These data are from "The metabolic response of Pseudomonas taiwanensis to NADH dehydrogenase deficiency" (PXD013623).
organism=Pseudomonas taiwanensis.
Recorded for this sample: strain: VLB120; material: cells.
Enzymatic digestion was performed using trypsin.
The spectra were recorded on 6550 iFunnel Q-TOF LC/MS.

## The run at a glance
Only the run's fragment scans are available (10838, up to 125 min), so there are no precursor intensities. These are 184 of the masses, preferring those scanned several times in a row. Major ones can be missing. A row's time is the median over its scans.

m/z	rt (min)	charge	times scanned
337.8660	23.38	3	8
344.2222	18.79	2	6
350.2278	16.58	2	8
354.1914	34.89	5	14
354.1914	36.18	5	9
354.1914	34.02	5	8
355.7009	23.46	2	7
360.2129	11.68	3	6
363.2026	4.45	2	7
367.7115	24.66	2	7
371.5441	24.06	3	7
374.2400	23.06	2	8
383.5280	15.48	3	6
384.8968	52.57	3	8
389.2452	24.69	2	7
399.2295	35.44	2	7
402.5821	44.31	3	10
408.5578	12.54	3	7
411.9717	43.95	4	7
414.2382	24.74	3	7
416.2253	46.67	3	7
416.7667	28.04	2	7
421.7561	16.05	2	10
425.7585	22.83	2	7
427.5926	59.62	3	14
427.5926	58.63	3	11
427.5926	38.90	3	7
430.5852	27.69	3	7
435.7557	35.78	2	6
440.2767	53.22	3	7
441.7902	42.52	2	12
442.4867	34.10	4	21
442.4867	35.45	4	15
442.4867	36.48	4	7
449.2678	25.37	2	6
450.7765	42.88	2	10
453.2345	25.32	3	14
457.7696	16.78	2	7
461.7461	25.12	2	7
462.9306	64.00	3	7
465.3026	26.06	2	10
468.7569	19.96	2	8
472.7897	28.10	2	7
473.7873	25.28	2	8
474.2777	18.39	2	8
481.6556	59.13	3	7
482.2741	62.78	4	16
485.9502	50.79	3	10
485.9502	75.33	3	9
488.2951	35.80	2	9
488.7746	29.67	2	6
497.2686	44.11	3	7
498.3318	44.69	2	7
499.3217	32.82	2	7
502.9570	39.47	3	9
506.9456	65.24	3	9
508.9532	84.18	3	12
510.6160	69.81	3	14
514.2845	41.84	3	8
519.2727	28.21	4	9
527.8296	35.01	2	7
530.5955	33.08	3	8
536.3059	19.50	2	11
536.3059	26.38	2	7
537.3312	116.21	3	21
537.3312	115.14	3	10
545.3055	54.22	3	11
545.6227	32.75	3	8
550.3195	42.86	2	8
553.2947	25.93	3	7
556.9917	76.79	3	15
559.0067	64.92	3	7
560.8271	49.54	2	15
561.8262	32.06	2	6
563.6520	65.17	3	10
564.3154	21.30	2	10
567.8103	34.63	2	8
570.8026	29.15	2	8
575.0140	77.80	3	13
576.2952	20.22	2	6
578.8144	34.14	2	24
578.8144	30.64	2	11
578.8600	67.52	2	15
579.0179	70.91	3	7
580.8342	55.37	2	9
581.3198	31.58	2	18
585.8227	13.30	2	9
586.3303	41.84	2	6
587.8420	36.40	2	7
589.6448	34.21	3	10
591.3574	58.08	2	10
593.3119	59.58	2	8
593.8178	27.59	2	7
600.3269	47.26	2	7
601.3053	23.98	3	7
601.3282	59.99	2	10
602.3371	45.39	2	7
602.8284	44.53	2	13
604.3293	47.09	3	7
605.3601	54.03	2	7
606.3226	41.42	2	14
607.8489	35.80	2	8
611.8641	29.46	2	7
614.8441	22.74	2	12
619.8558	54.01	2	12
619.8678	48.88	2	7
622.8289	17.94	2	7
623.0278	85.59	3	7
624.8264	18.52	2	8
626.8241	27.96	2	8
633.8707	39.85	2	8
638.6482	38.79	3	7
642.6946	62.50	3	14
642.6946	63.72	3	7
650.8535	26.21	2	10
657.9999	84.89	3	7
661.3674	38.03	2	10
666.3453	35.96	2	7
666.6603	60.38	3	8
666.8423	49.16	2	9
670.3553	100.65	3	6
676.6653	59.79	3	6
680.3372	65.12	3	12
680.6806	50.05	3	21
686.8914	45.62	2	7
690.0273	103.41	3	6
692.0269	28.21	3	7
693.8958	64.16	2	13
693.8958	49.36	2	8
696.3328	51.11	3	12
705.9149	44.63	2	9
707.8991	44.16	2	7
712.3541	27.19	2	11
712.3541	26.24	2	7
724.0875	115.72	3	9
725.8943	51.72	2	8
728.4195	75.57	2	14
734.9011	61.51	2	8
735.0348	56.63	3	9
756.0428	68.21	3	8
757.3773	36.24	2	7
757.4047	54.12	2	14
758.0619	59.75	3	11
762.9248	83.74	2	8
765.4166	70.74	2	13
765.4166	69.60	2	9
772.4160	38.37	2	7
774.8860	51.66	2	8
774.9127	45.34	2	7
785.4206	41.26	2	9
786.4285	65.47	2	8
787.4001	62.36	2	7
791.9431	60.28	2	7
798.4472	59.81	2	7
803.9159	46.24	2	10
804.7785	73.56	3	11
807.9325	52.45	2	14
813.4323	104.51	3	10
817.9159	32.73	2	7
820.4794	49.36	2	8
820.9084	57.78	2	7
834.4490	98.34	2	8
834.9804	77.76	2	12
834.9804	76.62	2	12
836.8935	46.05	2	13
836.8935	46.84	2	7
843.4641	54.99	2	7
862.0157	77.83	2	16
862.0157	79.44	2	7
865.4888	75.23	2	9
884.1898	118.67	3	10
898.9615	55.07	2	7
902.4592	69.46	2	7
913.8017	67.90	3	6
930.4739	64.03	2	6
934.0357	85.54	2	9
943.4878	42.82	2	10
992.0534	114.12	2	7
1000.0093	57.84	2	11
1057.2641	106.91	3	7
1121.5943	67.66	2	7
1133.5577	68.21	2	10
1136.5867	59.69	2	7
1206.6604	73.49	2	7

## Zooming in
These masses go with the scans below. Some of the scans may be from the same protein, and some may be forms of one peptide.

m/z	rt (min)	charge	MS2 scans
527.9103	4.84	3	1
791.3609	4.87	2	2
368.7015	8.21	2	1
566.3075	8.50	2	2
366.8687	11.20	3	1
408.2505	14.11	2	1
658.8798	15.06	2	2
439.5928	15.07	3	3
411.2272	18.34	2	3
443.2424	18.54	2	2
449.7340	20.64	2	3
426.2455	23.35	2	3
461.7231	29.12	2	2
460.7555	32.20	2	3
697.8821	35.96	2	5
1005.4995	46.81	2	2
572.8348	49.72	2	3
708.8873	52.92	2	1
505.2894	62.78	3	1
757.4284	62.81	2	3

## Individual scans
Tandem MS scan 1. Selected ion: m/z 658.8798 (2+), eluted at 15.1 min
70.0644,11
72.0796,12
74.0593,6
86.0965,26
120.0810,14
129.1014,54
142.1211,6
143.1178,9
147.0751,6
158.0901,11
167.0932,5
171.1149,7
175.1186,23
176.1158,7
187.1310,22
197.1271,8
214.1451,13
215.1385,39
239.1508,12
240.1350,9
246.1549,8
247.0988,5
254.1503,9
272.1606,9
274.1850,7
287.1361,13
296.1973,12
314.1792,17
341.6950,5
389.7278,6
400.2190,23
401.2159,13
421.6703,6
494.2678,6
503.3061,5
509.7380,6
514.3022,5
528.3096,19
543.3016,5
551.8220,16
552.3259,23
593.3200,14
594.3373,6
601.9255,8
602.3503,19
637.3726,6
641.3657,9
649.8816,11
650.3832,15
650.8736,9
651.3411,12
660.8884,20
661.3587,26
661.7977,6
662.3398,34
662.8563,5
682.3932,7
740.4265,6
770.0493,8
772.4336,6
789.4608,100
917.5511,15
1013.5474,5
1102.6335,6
First choice: ITGQKPVVTFAR
Posterior probability: 99%
Other candidates: none close
Ions assigned: 70.0644 (imm P), 72.0796 (imm V), 74.0593 (imm T), 86.0965 (imm L/I), 120.0810 (imm F), 158.0901 (y1-NH3), 175.1186 (y1), 197.1271 (b2-H2O), 215.1385 (b2), 246.1549 (y2), 254.1503 (b3-H2O), 272.1606 (b3), 287.1361 (internal-TGQ), 296.1973 (internal-PVV), 314.1792 (internal-GQK), 400.2190 (b4), 494.2678 (y4), 514.3022 (y9-H2O++), 528.3096 (b5), 543.3016 (y10-NH3++), 551.8220 (y10++), 602.3503 (y11++), 649.8816 (precursor-H2O++), 650.3832 (precursor-NH3++), 772.4336 (y7-NH3), 789.4608 (y7), 917.5511 (y8), 1102.6335 (y10)

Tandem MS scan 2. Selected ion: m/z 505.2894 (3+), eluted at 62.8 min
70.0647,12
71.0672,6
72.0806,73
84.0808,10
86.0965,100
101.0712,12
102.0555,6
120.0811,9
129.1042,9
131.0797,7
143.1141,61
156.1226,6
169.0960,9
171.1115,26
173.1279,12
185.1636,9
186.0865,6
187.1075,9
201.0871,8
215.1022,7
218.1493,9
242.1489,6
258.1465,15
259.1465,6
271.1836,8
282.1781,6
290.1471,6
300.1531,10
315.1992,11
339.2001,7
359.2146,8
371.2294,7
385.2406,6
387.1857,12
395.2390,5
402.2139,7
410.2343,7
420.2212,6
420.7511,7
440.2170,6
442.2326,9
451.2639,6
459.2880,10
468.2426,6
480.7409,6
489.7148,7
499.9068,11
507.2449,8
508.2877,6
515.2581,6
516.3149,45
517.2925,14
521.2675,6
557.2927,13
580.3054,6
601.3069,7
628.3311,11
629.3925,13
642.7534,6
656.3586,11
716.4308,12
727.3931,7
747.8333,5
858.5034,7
First choice: AVSVAEVAASIGAGLAK
Posterior probability: 99%
Other candidates: none close
Ions assigned: 72.0806 (imm V), 84.0808 (imm K-NH3), 86.0965 (imm L/I), 102.0555 (imm E), 169.0960 (internal-VS-H2O), 171.1115 (b2), 186.0865 (internal-GAG), 187.1075 (internal-VS), 201.0871 (internal-AE), 218.1493 (y2), 242.1489 (internal-VAA), 258.1465 (b3), 300.1531 (internal-VAE), 315.1992 (y7++), 339.2001 (b4-H2O), 371.2294 (y4-NH3), 387.1857 (internal-SVAE), 410.2343 (b5-H2O), 420.7511 (y10-H2O++), 459.2880 (y5), 516.3149 (y6), 557.2927 (b6), 629.3925 (y7), 656.3586 (b7), 716.4308 (y8), 727.3931 (b8), 858.5034 (y10)

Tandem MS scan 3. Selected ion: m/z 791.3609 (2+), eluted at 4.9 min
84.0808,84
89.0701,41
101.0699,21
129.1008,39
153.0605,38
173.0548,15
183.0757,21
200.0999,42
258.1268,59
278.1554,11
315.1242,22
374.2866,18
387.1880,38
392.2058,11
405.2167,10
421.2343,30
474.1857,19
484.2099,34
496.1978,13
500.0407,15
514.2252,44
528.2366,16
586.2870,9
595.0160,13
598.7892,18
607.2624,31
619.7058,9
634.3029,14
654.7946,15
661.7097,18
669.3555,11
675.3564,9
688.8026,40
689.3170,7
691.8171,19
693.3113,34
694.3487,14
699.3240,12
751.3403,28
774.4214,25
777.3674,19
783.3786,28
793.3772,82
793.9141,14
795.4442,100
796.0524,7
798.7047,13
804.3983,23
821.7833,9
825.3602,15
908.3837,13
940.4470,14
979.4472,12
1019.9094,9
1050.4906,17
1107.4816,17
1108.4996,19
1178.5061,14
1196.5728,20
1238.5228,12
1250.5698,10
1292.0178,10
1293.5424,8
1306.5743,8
First choice: AQDAQQHAEQAQEK
Posterior probability: 98%
Other candidates: none close
Ions assigned: 84.0808 (imm K-NH3), 101.0699 (imm Q), 129.1008 (y1-H2O), 183.0757 (b2-NH3), 200.0999 (b2), 315.1242 (b3), 387.1880 (y3-NH3), 514.2252 (b5), 586.2870 (y5-NH3), 598.7892 (y10++), 634.3029 (y11++), 691.8171 (y12++), 940.4470 (y8), 1050.4906 (y9-H2O), 1107.4816 (b10), 1178.5061 (b11), 1196.5728 (y10), 1250.5698 (y11-NH3), 1306.5743 (b12)

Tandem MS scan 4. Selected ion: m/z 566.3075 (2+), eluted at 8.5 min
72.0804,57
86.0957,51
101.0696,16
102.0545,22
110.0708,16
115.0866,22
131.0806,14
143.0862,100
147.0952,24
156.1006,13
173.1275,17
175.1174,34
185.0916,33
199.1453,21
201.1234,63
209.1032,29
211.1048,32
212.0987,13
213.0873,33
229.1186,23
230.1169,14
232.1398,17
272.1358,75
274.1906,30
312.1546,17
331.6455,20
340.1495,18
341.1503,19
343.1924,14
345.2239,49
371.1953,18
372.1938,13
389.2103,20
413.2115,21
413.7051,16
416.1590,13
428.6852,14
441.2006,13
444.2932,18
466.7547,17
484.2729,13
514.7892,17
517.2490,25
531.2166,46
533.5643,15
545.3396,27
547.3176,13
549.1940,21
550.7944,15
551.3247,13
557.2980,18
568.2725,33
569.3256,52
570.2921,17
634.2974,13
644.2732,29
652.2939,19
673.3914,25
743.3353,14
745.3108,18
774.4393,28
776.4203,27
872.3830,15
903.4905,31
First choice: EVETQTVAVR
Posterior probability: 90%
Other candidates: none close
Ions assigned: 72.0804 (imm V), 101.0696 (imm Q), 102.0545 (a1), 175.1174 (y1), 201.1234 (a2), 211.1048 (b2-H2O), 229.1186 (b2), 274.1906 (y2), 340.1495 (b3-H2O), 345.2239 (y3), 441.2006 (b4-H2O), 444.2932 (y4), 545.3396 (y5), 557.2980 (precursor-H2O++), 673.3914 (y6), 774.4393 (y7), 903.4905 (y8)

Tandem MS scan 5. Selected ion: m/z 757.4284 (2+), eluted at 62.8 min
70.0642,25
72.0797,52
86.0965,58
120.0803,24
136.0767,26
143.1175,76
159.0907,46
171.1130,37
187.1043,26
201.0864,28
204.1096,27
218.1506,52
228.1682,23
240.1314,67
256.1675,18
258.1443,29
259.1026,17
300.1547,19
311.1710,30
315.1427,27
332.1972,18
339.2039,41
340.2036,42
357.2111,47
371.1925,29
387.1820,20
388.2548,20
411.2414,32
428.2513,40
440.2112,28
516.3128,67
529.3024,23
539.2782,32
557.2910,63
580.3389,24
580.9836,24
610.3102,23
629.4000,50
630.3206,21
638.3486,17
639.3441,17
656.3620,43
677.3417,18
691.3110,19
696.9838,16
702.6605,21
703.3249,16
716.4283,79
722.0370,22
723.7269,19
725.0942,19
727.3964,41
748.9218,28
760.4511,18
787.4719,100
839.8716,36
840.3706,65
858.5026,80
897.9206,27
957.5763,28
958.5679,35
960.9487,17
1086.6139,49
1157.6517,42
Same neutral mass as scan 2, at another charge and at about the same time. Recurring here: that scan's b6, b7, b8, y2, y6, y7, y8 and y10.
First choice: AVSVAEVAASIGAGLAK
Posterior probability: 99%
Other candidates: none close
Ions assigned: 72.0797 (imm V), 86.0965 (imm L/I), 143.1175 (a2), 171.1130 (b2), 201.0864 (internal-AE), 218.1506 (y2), 240.1314 (b3-H2O), 258.1443 (b3), 300.1547 (internal-VAE), 339.2039 (b4-H2O), 357.2111 (b4), 371.1925 (internal-AEVA), 388.2548 (y4), 428.2513 (b5), 516.3128 (y6), 539.2782 (b6-H2O), 557.2910 (b6), 629.4000 (y7), 638.3486 (b7-H2O), 656.3620 (b7), 716.4283 (y8), 727.3964 (b8), 748.9218 (precursor-NH3++), 787.4719 (y9), 858.5026 (y10), 957.5763 (y11), 1086.6139 (y12), 1157.6517 (y13)

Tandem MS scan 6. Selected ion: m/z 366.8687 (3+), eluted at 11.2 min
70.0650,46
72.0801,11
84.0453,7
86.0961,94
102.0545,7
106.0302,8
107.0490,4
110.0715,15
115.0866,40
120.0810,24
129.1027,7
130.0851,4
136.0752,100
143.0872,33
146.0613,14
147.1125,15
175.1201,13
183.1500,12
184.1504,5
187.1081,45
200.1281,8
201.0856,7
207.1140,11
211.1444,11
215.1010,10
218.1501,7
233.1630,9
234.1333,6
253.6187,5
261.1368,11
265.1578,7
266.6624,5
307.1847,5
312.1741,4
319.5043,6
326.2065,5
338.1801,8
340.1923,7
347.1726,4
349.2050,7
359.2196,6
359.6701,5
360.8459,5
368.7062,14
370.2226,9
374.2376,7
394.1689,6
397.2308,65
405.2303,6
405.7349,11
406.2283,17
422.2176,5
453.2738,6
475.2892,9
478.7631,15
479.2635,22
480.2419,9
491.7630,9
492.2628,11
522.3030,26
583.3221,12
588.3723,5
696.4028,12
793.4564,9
First choice: AAYPLEHVAK
Posterior probability: 85%
Other candidates: none close
Ions assigned: 70.0650 (imm P), 72.0801 (imm V), 84.0453 (imm E-H2O), 86.0961 (imm L/I), 102.0545 (imm E), 110.0715 (imm H), 115.0866 (a2), 129.1027 (y1-H2O), 130.0851 (y1-NH3), 136.0752 (imm Y), 147.1125 (y1), 183.1500 (internal-PL-CO), 211.1444 (internal-PL), 218.1501 (y2), 265.1578 (y7+++), 340.1923 (y6-NH3++), 397.2308 (y7++), 478.7631 (y8++), 479.2635 (internal-LEHV), 583.3221 (y5), 696.4028 (y6), 793.4564 (y7)

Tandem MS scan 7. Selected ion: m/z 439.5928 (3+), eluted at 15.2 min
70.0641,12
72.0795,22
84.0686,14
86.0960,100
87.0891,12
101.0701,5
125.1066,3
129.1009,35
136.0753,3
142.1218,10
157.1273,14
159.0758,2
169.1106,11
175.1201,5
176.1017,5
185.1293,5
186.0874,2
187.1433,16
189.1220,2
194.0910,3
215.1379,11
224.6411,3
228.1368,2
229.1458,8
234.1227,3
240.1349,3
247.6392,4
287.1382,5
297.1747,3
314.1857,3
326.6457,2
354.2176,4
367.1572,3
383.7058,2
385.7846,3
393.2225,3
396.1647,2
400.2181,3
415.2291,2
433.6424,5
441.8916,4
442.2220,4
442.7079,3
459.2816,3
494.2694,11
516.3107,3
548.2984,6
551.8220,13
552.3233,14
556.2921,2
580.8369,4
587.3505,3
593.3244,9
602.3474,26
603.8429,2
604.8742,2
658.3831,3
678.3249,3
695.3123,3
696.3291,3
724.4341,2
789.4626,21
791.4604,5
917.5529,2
Same neutral mass as scan 1, at another charge and at about the same time. Recurring here: scan 1's b2, b4, y1, y4, y7, y8, y10++ and y11++.
First choice: ITGQKPVVTFAR
Posterior probability: 99%
Other candidates: none close
Ions assigned: 70.0641 (imm P), 72.0795 (imm V), 86.0960 (imm L/I), 101.0701 (imm Q), 159.0758 (internal-TG), 175.1201 (y1), 186.0874 (internal-GQ), 187.1433 (a2), 215.1379 (b2), 247.6392 (y4++), 297.1747 (y5++), 393.2225 (y3), 400.2181 (b4), 415.2291 (internal-TGQK), 459.2816 (y8++), 494.2694 (y4), 551.8220 (y10++), 552.3233 (y10++ M+1), 602.3474 (y11++), 724.4341 (b7), 789.4626 (y7), 917.5529 (y8)

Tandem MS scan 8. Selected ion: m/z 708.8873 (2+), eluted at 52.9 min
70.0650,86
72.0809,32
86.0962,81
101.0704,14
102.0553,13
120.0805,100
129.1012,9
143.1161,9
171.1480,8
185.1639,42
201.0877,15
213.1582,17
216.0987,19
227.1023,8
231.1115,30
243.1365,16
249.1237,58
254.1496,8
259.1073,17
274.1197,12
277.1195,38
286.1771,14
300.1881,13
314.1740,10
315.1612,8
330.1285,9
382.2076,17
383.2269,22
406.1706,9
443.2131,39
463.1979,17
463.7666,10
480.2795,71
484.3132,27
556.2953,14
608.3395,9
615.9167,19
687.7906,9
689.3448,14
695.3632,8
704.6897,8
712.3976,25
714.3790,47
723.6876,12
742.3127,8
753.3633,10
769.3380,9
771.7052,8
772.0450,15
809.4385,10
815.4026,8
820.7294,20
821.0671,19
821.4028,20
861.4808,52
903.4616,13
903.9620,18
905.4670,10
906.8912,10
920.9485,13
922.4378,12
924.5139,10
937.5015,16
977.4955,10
First choice: unidentified

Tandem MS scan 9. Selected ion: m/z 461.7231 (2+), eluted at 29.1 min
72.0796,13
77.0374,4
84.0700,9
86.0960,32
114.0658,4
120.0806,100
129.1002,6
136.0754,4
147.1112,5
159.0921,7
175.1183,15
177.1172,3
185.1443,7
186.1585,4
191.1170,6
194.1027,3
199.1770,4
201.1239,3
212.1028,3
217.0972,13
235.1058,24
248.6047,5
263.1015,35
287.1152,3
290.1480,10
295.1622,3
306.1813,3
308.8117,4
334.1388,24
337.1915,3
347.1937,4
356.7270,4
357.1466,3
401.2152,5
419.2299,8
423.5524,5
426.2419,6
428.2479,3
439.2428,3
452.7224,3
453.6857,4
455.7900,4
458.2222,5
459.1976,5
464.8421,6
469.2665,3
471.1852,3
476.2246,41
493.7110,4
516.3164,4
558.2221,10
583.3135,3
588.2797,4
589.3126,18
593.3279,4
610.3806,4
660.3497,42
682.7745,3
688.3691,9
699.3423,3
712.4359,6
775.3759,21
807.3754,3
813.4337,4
First choice: FDALWDR
Posterior probability: 99%
Other candidates: none close
Ions assigned: 86.0960 (imm L/I), 120.0806 (imm F), 159.0921 (imm W), 175.1183 (y1), 235.1058 (a2), 263.1015 (b2), 290.1480 (y2), 295.1622 (y4++), 334.1388 (b3), 452.7224 (precursor-H2O++), 458.2222 (y3-H2O), 459.1976 (y3-NH3), 476.2246 (y3), 589.3126 (y4), 660.3497 (y5), 775.3759 (y6)

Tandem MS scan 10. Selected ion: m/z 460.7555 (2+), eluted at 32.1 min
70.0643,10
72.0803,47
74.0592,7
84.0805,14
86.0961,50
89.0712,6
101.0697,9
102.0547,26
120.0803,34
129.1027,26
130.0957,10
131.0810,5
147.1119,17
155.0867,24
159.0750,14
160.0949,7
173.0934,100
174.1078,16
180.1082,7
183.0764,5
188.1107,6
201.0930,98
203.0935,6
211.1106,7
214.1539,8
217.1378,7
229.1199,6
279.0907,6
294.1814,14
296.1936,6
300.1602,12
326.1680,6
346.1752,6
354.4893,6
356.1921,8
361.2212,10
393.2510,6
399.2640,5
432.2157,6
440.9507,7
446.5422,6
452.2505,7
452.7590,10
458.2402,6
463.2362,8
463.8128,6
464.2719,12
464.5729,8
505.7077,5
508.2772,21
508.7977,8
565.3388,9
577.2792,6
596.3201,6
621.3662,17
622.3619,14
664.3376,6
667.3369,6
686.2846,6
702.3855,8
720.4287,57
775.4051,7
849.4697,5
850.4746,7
First choice: AEVIDVFK
Posterior probability: 99%
Other candidates: none close
Ions assigned: 72.0803 (imm V), 84.0805 (imm K-NH3), 86.0961 (imm L/I), 102.0547 (imm E), 120.0803 (imm F), 129.1027 (y1-H2O), 147.1119 (y1), 173.0934 (a2), 183.0764 (b2-H2O), 229.1199 (internal-EV), 294.1814 (y2), 300.1602 (b3), 393.2510 (y3), 452.2505 (precursor-NH3++), 508.2772 (y4), 621.3662 (y5), 720.4287 (y6), 849.4697 (y7)

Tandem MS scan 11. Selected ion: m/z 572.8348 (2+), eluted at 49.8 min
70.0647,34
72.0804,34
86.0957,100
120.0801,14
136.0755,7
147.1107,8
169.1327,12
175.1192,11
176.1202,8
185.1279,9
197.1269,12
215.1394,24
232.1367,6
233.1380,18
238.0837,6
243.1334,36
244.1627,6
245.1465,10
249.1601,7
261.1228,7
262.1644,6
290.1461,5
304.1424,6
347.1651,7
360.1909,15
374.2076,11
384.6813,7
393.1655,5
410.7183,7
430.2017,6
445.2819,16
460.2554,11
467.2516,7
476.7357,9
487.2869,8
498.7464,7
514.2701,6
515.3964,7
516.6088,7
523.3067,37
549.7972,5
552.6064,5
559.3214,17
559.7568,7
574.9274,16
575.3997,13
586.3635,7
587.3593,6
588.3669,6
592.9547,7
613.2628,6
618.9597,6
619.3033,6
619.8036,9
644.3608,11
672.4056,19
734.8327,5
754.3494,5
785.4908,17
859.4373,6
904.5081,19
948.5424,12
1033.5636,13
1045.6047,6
First choice: VPYLLVIGDR
Posterior probability: 99%
Other candidates: none close
Ions assigned: 70.0647 (imm P), 72.0804 (imm V), 86.0957 (imm L/I), 136.0755 (imm Y), 169.1327 (a2), 175.1192 (y1), 197.1269 (b2), 261.1228 (internal-PY), 290.1461 (y2), 347.1651 (y3), 360.1909 (b3), 374.2076 (internal-PYL), 460.2554 (y4), 523.3067 (y9++), 559.3214 (y5), 586.3635 (b5), 672.4056 (y6), 785.4908 (y7), 948.5424 (y8), 1045.6047 (y9)

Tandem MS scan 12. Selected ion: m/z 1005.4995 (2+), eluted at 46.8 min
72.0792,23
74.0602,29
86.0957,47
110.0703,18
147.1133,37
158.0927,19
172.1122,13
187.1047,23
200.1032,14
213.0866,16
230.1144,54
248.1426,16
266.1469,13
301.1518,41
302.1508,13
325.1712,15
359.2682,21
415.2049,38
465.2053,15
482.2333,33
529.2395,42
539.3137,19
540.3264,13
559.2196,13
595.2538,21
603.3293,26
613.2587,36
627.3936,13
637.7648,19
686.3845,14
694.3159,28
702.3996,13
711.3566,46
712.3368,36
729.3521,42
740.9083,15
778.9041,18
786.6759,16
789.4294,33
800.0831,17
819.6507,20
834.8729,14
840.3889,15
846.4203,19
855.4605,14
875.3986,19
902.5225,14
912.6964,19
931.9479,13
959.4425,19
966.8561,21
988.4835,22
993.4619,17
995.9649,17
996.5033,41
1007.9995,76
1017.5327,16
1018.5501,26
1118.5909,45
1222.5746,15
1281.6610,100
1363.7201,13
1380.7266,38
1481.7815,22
First choice: TQANNTVYTDLSVDELVK
Posterior probability: 99%
Other candidates: none close
Ions assigned: 72.0792 (imm V), 74.0602 (a1), 86.0957 (imm L/I), 147.1133 (y1), 200.1032 (internal-QA), 213.0866 (b2-NH3), 230.1144 (b2), 301.1518 (b3), 359.2682 (y3), 529.2395 (b5), 603.3293 (y5), 613.2587 (b6-NH3), 702.3996 (y6), 712.3368 (b7-NH3), 729.3521 (b7), 789.4294 (y7), 846.4203 (y15-H2O++), 875.3986 (b8-NH3), 902.5225 (y8), 993.4619 (b9), 996.5033 (precursor-H2O++), 1017.5327 (y9), 1118.5909 (y10), 1281.6610 (y11), 1363.7201 (y12-NH3), 1380.7266 (y12), 1481.7815 (y13)

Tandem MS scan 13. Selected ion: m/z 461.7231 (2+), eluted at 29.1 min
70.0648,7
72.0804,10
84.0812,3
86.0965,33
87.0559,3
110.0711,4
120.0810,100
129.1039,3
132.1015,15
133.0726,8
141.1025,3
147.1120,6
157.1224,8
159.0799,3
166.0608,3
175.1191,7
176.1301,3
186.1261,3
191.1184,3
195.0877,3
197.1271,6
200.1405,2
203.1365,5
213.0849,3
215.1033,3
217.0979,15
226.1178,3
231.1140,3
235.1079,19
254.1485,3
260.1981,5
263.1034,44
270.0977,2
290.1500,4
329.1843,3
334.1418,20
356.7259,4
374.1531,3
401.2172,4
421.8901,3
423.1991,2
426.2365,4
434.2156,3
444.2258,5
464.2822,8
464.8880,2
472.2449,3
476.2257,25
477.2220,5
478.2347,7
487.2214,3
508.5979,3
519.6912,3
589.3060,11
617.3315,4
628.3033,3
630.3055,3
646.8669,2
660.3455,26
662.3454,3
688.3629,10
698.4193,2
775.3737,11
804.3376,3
The same precursor as scan 9 and at about the same time. The peaks in common include scan 9's b2, b3, y1, y2, y3, y4, y5 and y6.
First choice: FDALWDR
Posterior probability: 99%
Other candidates: none close
Ions assigned: 86.0965 (imm L/I), 120.0810 (imm F), 175.1191 (y1), 235.1079 (a2), 263.1034 (b2), 290.1500 (y2), 334.1418 (b3), 476.2257 (y3), 589.3060 (y4), 660.3455 (y5), 775.3737 (y6)

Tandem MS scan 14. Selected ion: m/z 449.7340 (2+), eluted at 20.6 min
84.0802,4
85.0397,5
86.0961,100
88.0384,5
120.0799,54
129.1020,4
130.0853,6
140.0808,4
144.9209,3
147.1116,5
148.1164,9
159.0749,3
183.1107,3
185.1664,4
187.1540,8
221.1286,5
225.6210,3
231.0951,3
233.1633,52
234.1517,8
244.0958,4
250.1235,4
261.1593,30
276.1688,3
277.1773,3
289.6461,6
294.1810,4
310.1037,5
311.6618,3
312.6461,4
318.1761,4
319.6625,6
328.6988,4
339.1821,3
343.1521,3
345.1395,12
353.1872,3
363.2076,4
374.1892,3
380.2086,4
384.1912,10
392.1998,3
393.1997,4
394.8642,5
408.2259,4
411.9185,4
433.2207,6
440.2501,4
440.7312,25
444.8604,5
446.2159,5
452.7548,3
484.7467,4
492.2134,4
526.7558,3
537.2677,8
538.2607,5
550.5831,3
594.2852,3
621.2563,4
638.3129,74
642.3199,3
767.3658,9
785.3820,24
First choice: LFTENFK
Posterior probability: 99%
Other candidates: none close
Ions assigned: 84.0802 (imm K-NH3), 86.0961 (imm L/I), 120.0799 (imm F), 129.1020 (y1-H2O), 130.0853 (y1-NH3), 147.1116 (y1), 231.0951 (internal-TE), 233.1633 (a2), 261.1593 (b2), 276.1688 (y2-H2O), 294.1810 (y2), 319.6625 (y5++), 345.1395 (internal-TEN), 384.1912 (y6-H2O++), 393.1997 (y6++), 408.2259 (y3), 440.7312 (precursor-H2O++), 537.2677 (y4), 638.3129 (y5), 767.3658 (y6-H2O), 785.3820 (y6)

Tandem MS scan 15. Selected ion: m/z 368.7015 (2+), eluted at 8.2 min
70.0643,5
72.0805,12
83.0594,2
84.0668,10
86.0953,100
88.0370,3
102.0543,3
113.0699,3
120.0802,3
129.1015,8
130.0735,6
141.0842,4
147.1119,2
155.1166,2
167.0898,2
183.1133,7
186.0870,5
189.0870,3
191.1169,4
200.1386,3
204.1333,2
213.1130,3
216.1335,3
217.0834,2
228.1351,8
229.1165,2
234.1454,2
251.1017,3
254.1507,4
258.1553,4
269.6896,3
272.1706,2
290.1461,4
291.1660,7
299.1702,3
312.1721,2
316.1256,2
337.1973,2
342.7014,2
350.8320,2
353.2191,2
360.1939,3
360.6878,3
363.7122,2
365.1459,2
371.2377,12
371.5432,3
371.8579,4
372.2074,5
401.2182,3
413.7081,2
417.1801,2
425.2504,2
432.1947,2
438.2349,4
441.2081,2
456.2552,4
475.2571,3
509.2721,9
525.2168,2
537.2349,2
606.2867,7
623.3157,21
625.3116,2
First choice: INAFGSK
Posterior probability: 99%
Other candidates: none close
Ions assigned: 86.0953 (imm L/I), 120.0802 (imm F), 129.1015 (y1-H2O), 147.1119 (y1), 186.0870 (internal-NA), 200.1386 (a2), 216.1335 (y2-H2O), 228.1351 (b2), 234.1454 (y2), 291.1660 (y3), 299.1702 (b3), 360.1939 (precursor-NH3++), 438.2349 (y4), 509.2721 (y5), 606.2867 (y6-NH3), 623.3157 (y6)

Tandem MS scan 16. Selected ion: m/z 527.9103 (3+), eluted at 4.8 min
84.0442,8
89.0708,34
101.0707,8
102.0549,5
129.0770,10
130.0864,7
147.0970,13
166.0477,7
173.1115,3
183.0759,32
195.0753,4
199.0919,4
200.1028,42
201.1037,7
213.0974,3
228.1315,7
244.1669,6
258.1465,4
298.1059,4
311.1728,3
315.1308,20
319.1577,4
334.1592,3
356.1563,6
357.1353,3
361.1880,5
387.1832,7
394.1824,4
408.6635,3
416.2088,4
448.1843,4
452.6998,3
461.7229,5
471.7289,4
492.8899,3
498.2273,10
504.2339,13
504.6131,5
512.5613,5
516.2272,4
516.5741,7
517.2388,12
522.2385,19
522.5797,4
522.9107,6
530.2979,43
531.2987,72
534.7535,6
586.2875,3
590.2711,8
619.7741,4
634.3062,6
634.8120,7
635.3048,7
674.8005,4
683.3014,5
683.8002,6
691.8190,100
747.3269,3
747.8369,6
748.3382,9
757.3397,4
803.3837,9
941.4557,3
The same neutral mass as scan 3, at another charge and at about the same time. Shared peaks include scan 3's b2, b3, y11++ and y12++.
First choice: AQDAQQHAEQAQEK
Posterior probability: 90%
Other candidates: none close
Ions assigned: 84.0442 (imm E-H2O), 101.0707 (imm Q), 102.0549 (imm E), 130.0864 (y1-NH3), 183.0759 (b2-NH3), 200.1028 (b2), 201.1037 (b2 M+1), 258.1465 (y2-H2O), 298.1059 (b3-NH3), 315.1308 (b3), 387.1832 (y3-NH3), 394.1824 (internal-QQH), 461.7229 (y8-H2O++), 504.2339 (y13+++), 522.2385 (precursor-NH3+++), 534.7535 (y9++), 586.2875 (y5-NH3), 590.2711 (y10-NH3++), 634.3062 (y11++), 634.8120 (y11++ M+1), 683.3014 (y12-NH3++), 683.8002 (y12-NH3++ M+1), 691.8190 (y12++), 747.3269 (y13-NH3++), 803.3837 (y7)

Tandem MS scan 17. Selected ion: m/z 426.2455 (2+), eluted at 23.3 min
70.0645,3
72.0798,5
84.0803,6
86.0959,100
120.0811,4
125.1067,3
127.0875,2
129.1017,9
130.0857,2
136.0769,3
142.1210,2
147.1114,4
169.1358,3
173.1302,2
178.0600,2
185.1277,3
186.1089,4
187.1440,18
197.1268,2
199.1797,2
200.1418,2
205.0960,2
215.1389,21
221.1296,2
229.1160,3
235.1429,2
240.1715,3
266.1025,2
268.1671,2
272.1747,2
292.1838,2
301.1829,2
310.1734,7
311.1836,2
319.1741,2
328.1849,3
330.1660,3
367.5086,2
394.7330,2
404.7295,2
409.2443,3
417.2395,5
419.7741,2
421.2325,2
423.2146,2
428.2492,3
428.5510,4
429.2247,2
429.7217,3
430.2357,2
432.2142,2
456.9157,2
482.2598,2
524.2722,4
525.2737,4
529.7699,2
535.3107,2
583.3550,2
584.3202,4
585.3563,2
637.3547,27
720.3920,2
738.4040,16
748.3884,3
First choice: LTLDVYK
Posterior probability: 99%
Other candidates: none close
Ions assigned: 72.0798 (imm V), 84.0803 (imm K-NH3), 86.0959 (imm L/I), 129.1017 (y1-H2O), 130.0857 (y1-NH3), 136.0769 (imm Y), 147.1114 (y1), 187.1440 (a2), 197.1268 (b2-H2O), 215.1389 (b2), 229.1160 (internal-LD), 310.1734 (y2), 328.1849 (internal-LDV), 330.1660 (internal-TLD), 409.2443 (y3), 417.2395 (precursor-H2O++), 524.2722 (y4), 637.3547 (y5), 720.3920 (y6-H2O), 738.4040 (y6)

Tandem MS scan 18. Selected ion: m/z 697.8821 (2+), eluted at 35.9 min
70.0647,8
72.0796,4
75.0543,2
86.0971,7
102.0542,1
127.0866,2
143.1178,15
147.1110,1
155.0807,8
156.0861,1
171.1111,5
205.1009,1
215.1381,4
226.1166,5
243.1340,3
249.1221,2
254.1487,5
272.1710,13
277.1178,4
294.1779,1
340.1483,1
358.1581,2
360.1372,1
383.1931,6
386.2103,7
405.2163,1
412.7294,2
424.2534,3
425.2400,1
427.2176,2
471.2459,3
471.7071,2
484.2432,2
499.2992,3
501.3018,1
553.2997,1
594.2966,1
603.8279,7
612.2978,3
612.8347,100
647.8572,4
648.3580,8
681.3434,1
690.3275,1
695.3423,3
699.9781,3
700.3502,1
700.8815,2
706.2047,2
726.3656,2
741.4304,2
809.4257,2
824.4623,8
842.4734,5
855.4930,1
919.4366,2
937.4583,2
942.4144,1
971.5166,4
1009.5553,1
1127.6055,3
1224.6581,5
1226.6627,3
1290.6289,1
First choice: AVPGVETELLNPR
Posterior probability: 99%
Other candidates: none close
Ions assigned: 70.0647 (imm P), 72.0796 (imm V), 86.0971 (imm L/I), 102.0542 (imm E), 127.0866 (internal-PG-CO), 143.1178 (a2), 155.0807 (internal-PG), 156.0861 (internal-PG M+1), 171.1111 (b2), 215.1381 (internal-EL-CO), 243.1340 (internal-EL), 254.1487 (internal-VPG), 272.1710 (y2), 360.1372 (internal-ETE), 383.1931 (internal-PGVE), 386.2103 (y3), 412.7294 (y7-H2O++), 424.2534 (b5), 484.2432 (internal-PGVET), 499.2992 (y4), 553.2997 (b6), 603.8279 (y11-H2O++), 612.8347 (y11++), 741.4304 (y6), 824.4623 (y7-H2O), 842.4734 (y7), 971.5166 (y8), 1009.5553 (b10), 1127.6055 (y10), 1224.6581 (y11)

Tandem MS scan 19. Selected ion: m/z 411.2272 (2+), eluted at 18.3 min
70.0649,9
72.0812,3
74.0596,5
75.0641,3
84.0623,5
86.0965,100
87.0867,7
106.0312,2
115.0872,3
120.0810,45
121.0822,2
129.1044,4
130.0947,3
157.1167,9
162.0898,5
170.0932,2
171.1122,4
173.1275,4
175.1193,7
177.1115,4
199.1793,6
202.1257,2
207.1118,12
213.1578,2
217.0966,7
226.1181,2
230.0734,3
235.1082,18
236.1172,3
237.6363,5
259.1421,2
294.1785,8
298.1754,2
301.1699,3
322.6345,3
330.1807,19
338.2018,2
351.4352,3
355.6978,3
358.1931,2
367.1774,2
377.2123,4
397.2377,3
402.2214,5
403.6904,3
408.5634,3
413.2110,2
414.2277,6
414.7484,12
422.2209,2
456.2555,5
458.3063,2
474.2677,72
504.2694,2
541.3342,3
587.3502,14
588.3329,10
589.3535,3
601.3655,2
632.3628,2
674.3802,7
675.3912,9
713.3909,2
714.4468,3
First choice: FSIPTTR
Posterior probability: 98%
Other candidates: none close
Ions assigned: 70.0649 (imm P), 74.0596 (imm T), 86.0965 (imm L/I), 120.0810 (imm F), 175.1193 (y1), 207.1118 (a2), 217.0966 (b2-H2O), 235.1082 (b2), 237.6363 (y4++), 259.1421 (y2-NH3), 294.1785 (y5++), 298.1754 (internal-SIP), 330.1807 (b3-H2O), 377.2123 (y3), 402.2214 (precursor-H2O++), 456.2555 (y4-H2O), 474.2677 (y4), 587.3502 (y5), 674.3802 (y6)

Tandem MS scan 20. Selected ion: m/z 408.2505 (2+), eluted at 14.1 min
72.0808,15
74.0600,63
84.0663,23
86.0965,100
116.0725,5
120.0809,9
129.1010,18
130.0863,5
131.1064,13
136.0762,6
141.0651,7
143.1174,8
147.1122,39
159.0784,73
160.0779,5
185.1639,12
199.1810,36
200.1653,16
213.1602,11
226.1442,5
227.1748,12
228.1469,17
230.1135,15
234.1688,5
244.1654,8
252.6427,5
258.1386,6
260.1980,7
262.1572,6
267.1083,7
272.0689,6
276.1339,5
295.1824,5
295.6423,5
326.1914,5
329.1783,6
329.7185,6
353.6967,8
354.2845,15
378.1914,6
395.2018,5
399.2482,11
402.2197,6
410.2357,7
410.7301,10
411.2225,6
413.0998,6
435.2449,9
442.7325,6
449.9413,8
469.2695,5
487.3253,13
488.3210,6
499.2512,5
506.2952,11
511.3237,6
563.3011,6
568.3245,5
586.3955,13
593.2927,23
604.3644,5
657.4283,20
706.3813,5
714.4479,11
First choice: TGAVINIK
Posterior probability: 99%
Other candidates: none close
Ions assigned: 72.0808 (imm V), 74.0600 (a1), 86.0965 (imm L/I), 129.1010 (y1-H2O), 130.0863 (y1-NH3), 141.0651 (b2-H2O), 147.1122 (y1), 159.0784 (b2), 185.1639 (internal-VI-CO), 213.1602 (internal-VI), 230.1135 (b3), 244.1654 (y4++), 260.1980 (y2), 329.1783 (b4), 399.2482 (precursor-H2O++), 487.3253 (y4), 586.3955 (y5), 657.4283 (y6), 714.4479 (y7)

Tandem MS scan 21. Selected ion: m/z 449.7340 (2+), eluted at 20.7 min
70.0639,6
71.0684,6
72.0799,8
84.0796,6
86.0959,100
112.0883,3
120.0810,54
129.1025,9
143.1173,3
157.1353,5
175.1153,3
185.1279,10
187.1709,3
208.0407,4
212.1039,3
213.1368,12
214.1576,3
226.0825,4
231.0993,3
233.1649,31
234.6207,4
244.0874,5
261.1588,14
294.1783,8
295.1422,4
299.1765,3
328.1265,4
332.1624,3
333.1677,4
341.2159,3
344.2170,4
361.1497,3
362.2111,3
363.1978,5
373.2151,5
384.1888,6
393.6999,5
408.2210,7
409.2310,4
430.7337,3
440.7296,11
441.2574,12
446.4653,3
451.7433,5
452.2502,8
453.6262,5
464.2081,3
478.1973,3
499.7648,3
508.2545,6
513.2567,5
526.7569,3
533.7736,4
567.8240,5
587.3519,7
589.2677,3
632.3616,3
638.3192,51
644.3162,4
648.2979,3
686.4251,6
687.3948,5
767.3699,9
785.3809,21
Same precursor as scan 14 and at about the same time. Shared peaks include that scan's b2, y2, y3, y5 and y6.
First choice: LFTENFK
Posterior probability: 98%
Other candidates: none close
Ions assigned: 84.0796 (imm K-NH3), 86.0959 (imm L/I), 120.0810 (imm F), 129.1025 (y1-H2O), 233.1649 (a2), 261.1588 (b2), 294.1783 (y2), 362.2111 (b3), 384.1888 (y6-H2O++), 408.2210 (y3), 440.7296 (precursor-H2O++), 638.3192 (y5), 767.3699 (y6-H2O), 785.3809 (y6)

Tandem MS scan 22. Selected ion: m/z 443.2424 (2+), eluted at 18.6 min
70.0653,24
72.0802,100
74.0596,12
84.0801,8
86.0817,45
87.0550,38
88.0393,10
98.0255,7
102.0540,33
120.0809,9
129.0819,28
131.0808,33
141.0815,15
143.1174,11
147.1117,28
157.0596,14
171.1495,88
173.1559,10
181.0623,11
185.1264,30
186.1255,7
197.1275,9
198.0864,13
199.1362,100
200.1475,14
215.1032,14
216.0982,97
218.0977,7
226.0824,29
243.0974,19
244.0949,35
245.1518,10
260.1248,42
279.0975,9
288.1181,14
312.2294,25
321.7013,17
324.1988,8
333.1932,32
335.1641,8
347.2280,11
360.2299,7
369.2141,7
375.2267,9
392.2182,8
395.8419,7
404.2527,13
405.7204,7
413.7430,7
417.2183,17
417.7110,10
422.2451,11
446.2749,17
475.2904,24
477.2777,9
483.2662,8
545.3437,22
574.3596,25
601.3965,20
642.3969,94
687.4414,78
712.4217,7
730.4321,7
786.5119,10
First choice: NEPVIWK
Posterior probability: 99%
Other candidates: none close
Ions assigned: 70.0653 (imm P), 72.0802 (imm V), 84.0801 (imm K-NH3), 87.0550 (a1), 102.0540 (imm E), 147.1117 (y1), 216.0982 (a2), 226.0824 (b2-H2O), 244.0949 (b2), 321.7013 (y5++), 333.1932 (y2), 446.2749 (y3), 545.3437 (y4), 642.3969 (y5)
Likely interfering peptide: VVLVAGVTK/2 at m/z 443.29, with 312.2294 (b3), 347.2280 (y3), 404.2527 (y4), 475.2904 (y5), 687.4414 (y7), 786.5119 (y8)

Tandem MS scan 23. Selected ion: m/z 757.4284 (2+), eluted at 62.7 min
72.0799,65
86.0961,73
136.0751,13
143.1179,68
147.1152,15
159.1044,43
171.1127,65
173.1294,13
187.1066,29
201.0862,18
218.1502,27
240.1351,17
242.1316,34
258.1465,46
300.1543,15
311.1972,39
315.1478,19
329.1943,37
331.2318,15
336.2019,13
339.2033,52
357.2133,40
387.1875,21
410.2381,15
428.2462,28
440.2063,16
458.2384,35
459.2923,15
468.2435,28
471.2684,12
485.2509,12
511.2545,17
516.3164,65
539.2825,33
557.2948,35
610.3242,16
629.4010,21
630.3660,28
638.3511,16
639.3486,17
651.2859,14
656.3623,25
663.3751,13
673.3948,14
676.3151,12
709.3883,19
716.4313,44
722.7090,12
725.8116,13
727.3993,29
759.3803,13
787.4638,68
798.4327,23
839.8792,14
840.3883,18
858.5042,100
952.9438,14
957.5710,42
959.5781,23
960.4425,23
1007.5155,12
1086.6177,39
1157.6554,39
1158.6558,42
The same precursor as scan 5 and at about the same time. Recurring here: that scan's y6, y7, y8, y9, y10, y11, y12 and y13.
First choice: AVSVAEVAASIGAGLAK
Posterior probability: 99%
Other candidates: none close
Ions assigned: 72.0799 (imm V), 86.0961 (imm L/I), 143.1179 (a2), 147.1152 (y1), 171.1127 (b2), 187.1066 (internal-VS), 201.0862 (internal-AE), 218.1502 (y2), 240.1351 (b3-H2O), 258.1465 (b3), 300.1543 (internal-VAE), 331.2318 (y3), 339.2033 (b4-H2O), 357.2133 (b4), 387.1875 (internal-SVAE), 410.2381 (b5-H2O), 428.2462 (b5), 459.2923 (y5), 516.3164 (y6), 539.2825 (b6-H2O), 557.2948 (b6), 629.4010 (y7), 638.3511 (b7-H2O), 656.3623 (b7), 663.3751 (y15-H2O++), 709.3883 (b8-H2O), 716.4313 (y8), 727.3993 (b8), 787.4638 (y9), 798.4327 (b9), 858.5042 (y10), 957.5710 (y11), 1086.6177 (y12), 1157.6554 (y13), 1158.6558 (y13 M+1)

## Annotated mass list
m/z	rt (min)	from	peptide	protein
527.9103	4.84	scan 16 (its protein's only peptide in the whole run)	AQDAQQHAEQAQEK	Lipoprotein (A0ABR6V0S9) (rests on one peptide)
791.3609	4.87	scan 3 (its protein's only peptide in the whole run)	AQDAQQHAEQAQEK	Lipoprotein (A0ABR6V0S9) (rests on one peptide)
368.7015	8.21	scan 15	INAFGSK	pckA
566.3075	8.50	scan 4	EVETQTVAVR	thrS
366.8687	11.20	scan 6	AAYPLEHVAK	pckA
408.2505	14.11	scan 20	TGAVINIK	kdsA
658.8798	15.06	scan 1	ITGQKPVVTFAR	rplE
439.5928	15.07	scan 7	ITGQKPVVTFAR	rplE
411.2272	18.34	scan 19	FSIPTTR	pckA
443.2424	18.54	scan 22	NEPVIWK	pckA
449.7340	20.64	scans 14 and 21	LFTENFK	pckA
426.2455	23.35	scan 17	LTLDVYK	thrS
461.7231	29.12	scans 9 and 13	FDALWDR	pckA
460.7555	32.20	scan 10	AEVIDVFK	thrS
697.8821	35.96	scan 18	AVPGVETELLNPR	pckA
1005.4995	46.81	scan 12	TQANNTVYTDLSVDELVK	pckA
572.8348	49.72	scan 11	VPYLLVIGDR	thrS
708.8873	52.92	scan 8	unassigned	-
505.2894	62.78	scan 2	AVSVAEVAASIGAGLAK	thrS
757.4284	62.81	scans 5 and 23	AVSVAEVAASIGAGLAK	thrS

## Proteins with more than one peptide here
- Scans 2, 4, 5, 10, 11, 17 and 23: 5 peptides of Threonine--tRNA ligase (thrS, A0ABR6VC67). These scans cover residues 17-33, 142-149, 402-408 and 589-608 of its 640 residues.
- Scans 6, 9, 12, 13, 14, 15, 18, 19, 21 and 22: 8 peptides of Phosphoenolpyruvate carboxykinase (ATP) (pckA, A0ABR6V9A8). These scans cover residues 2-19, 76-82, 270-276, 308-317, 403-409, 428-434, 463-475 and 494-500 of its 515 residues.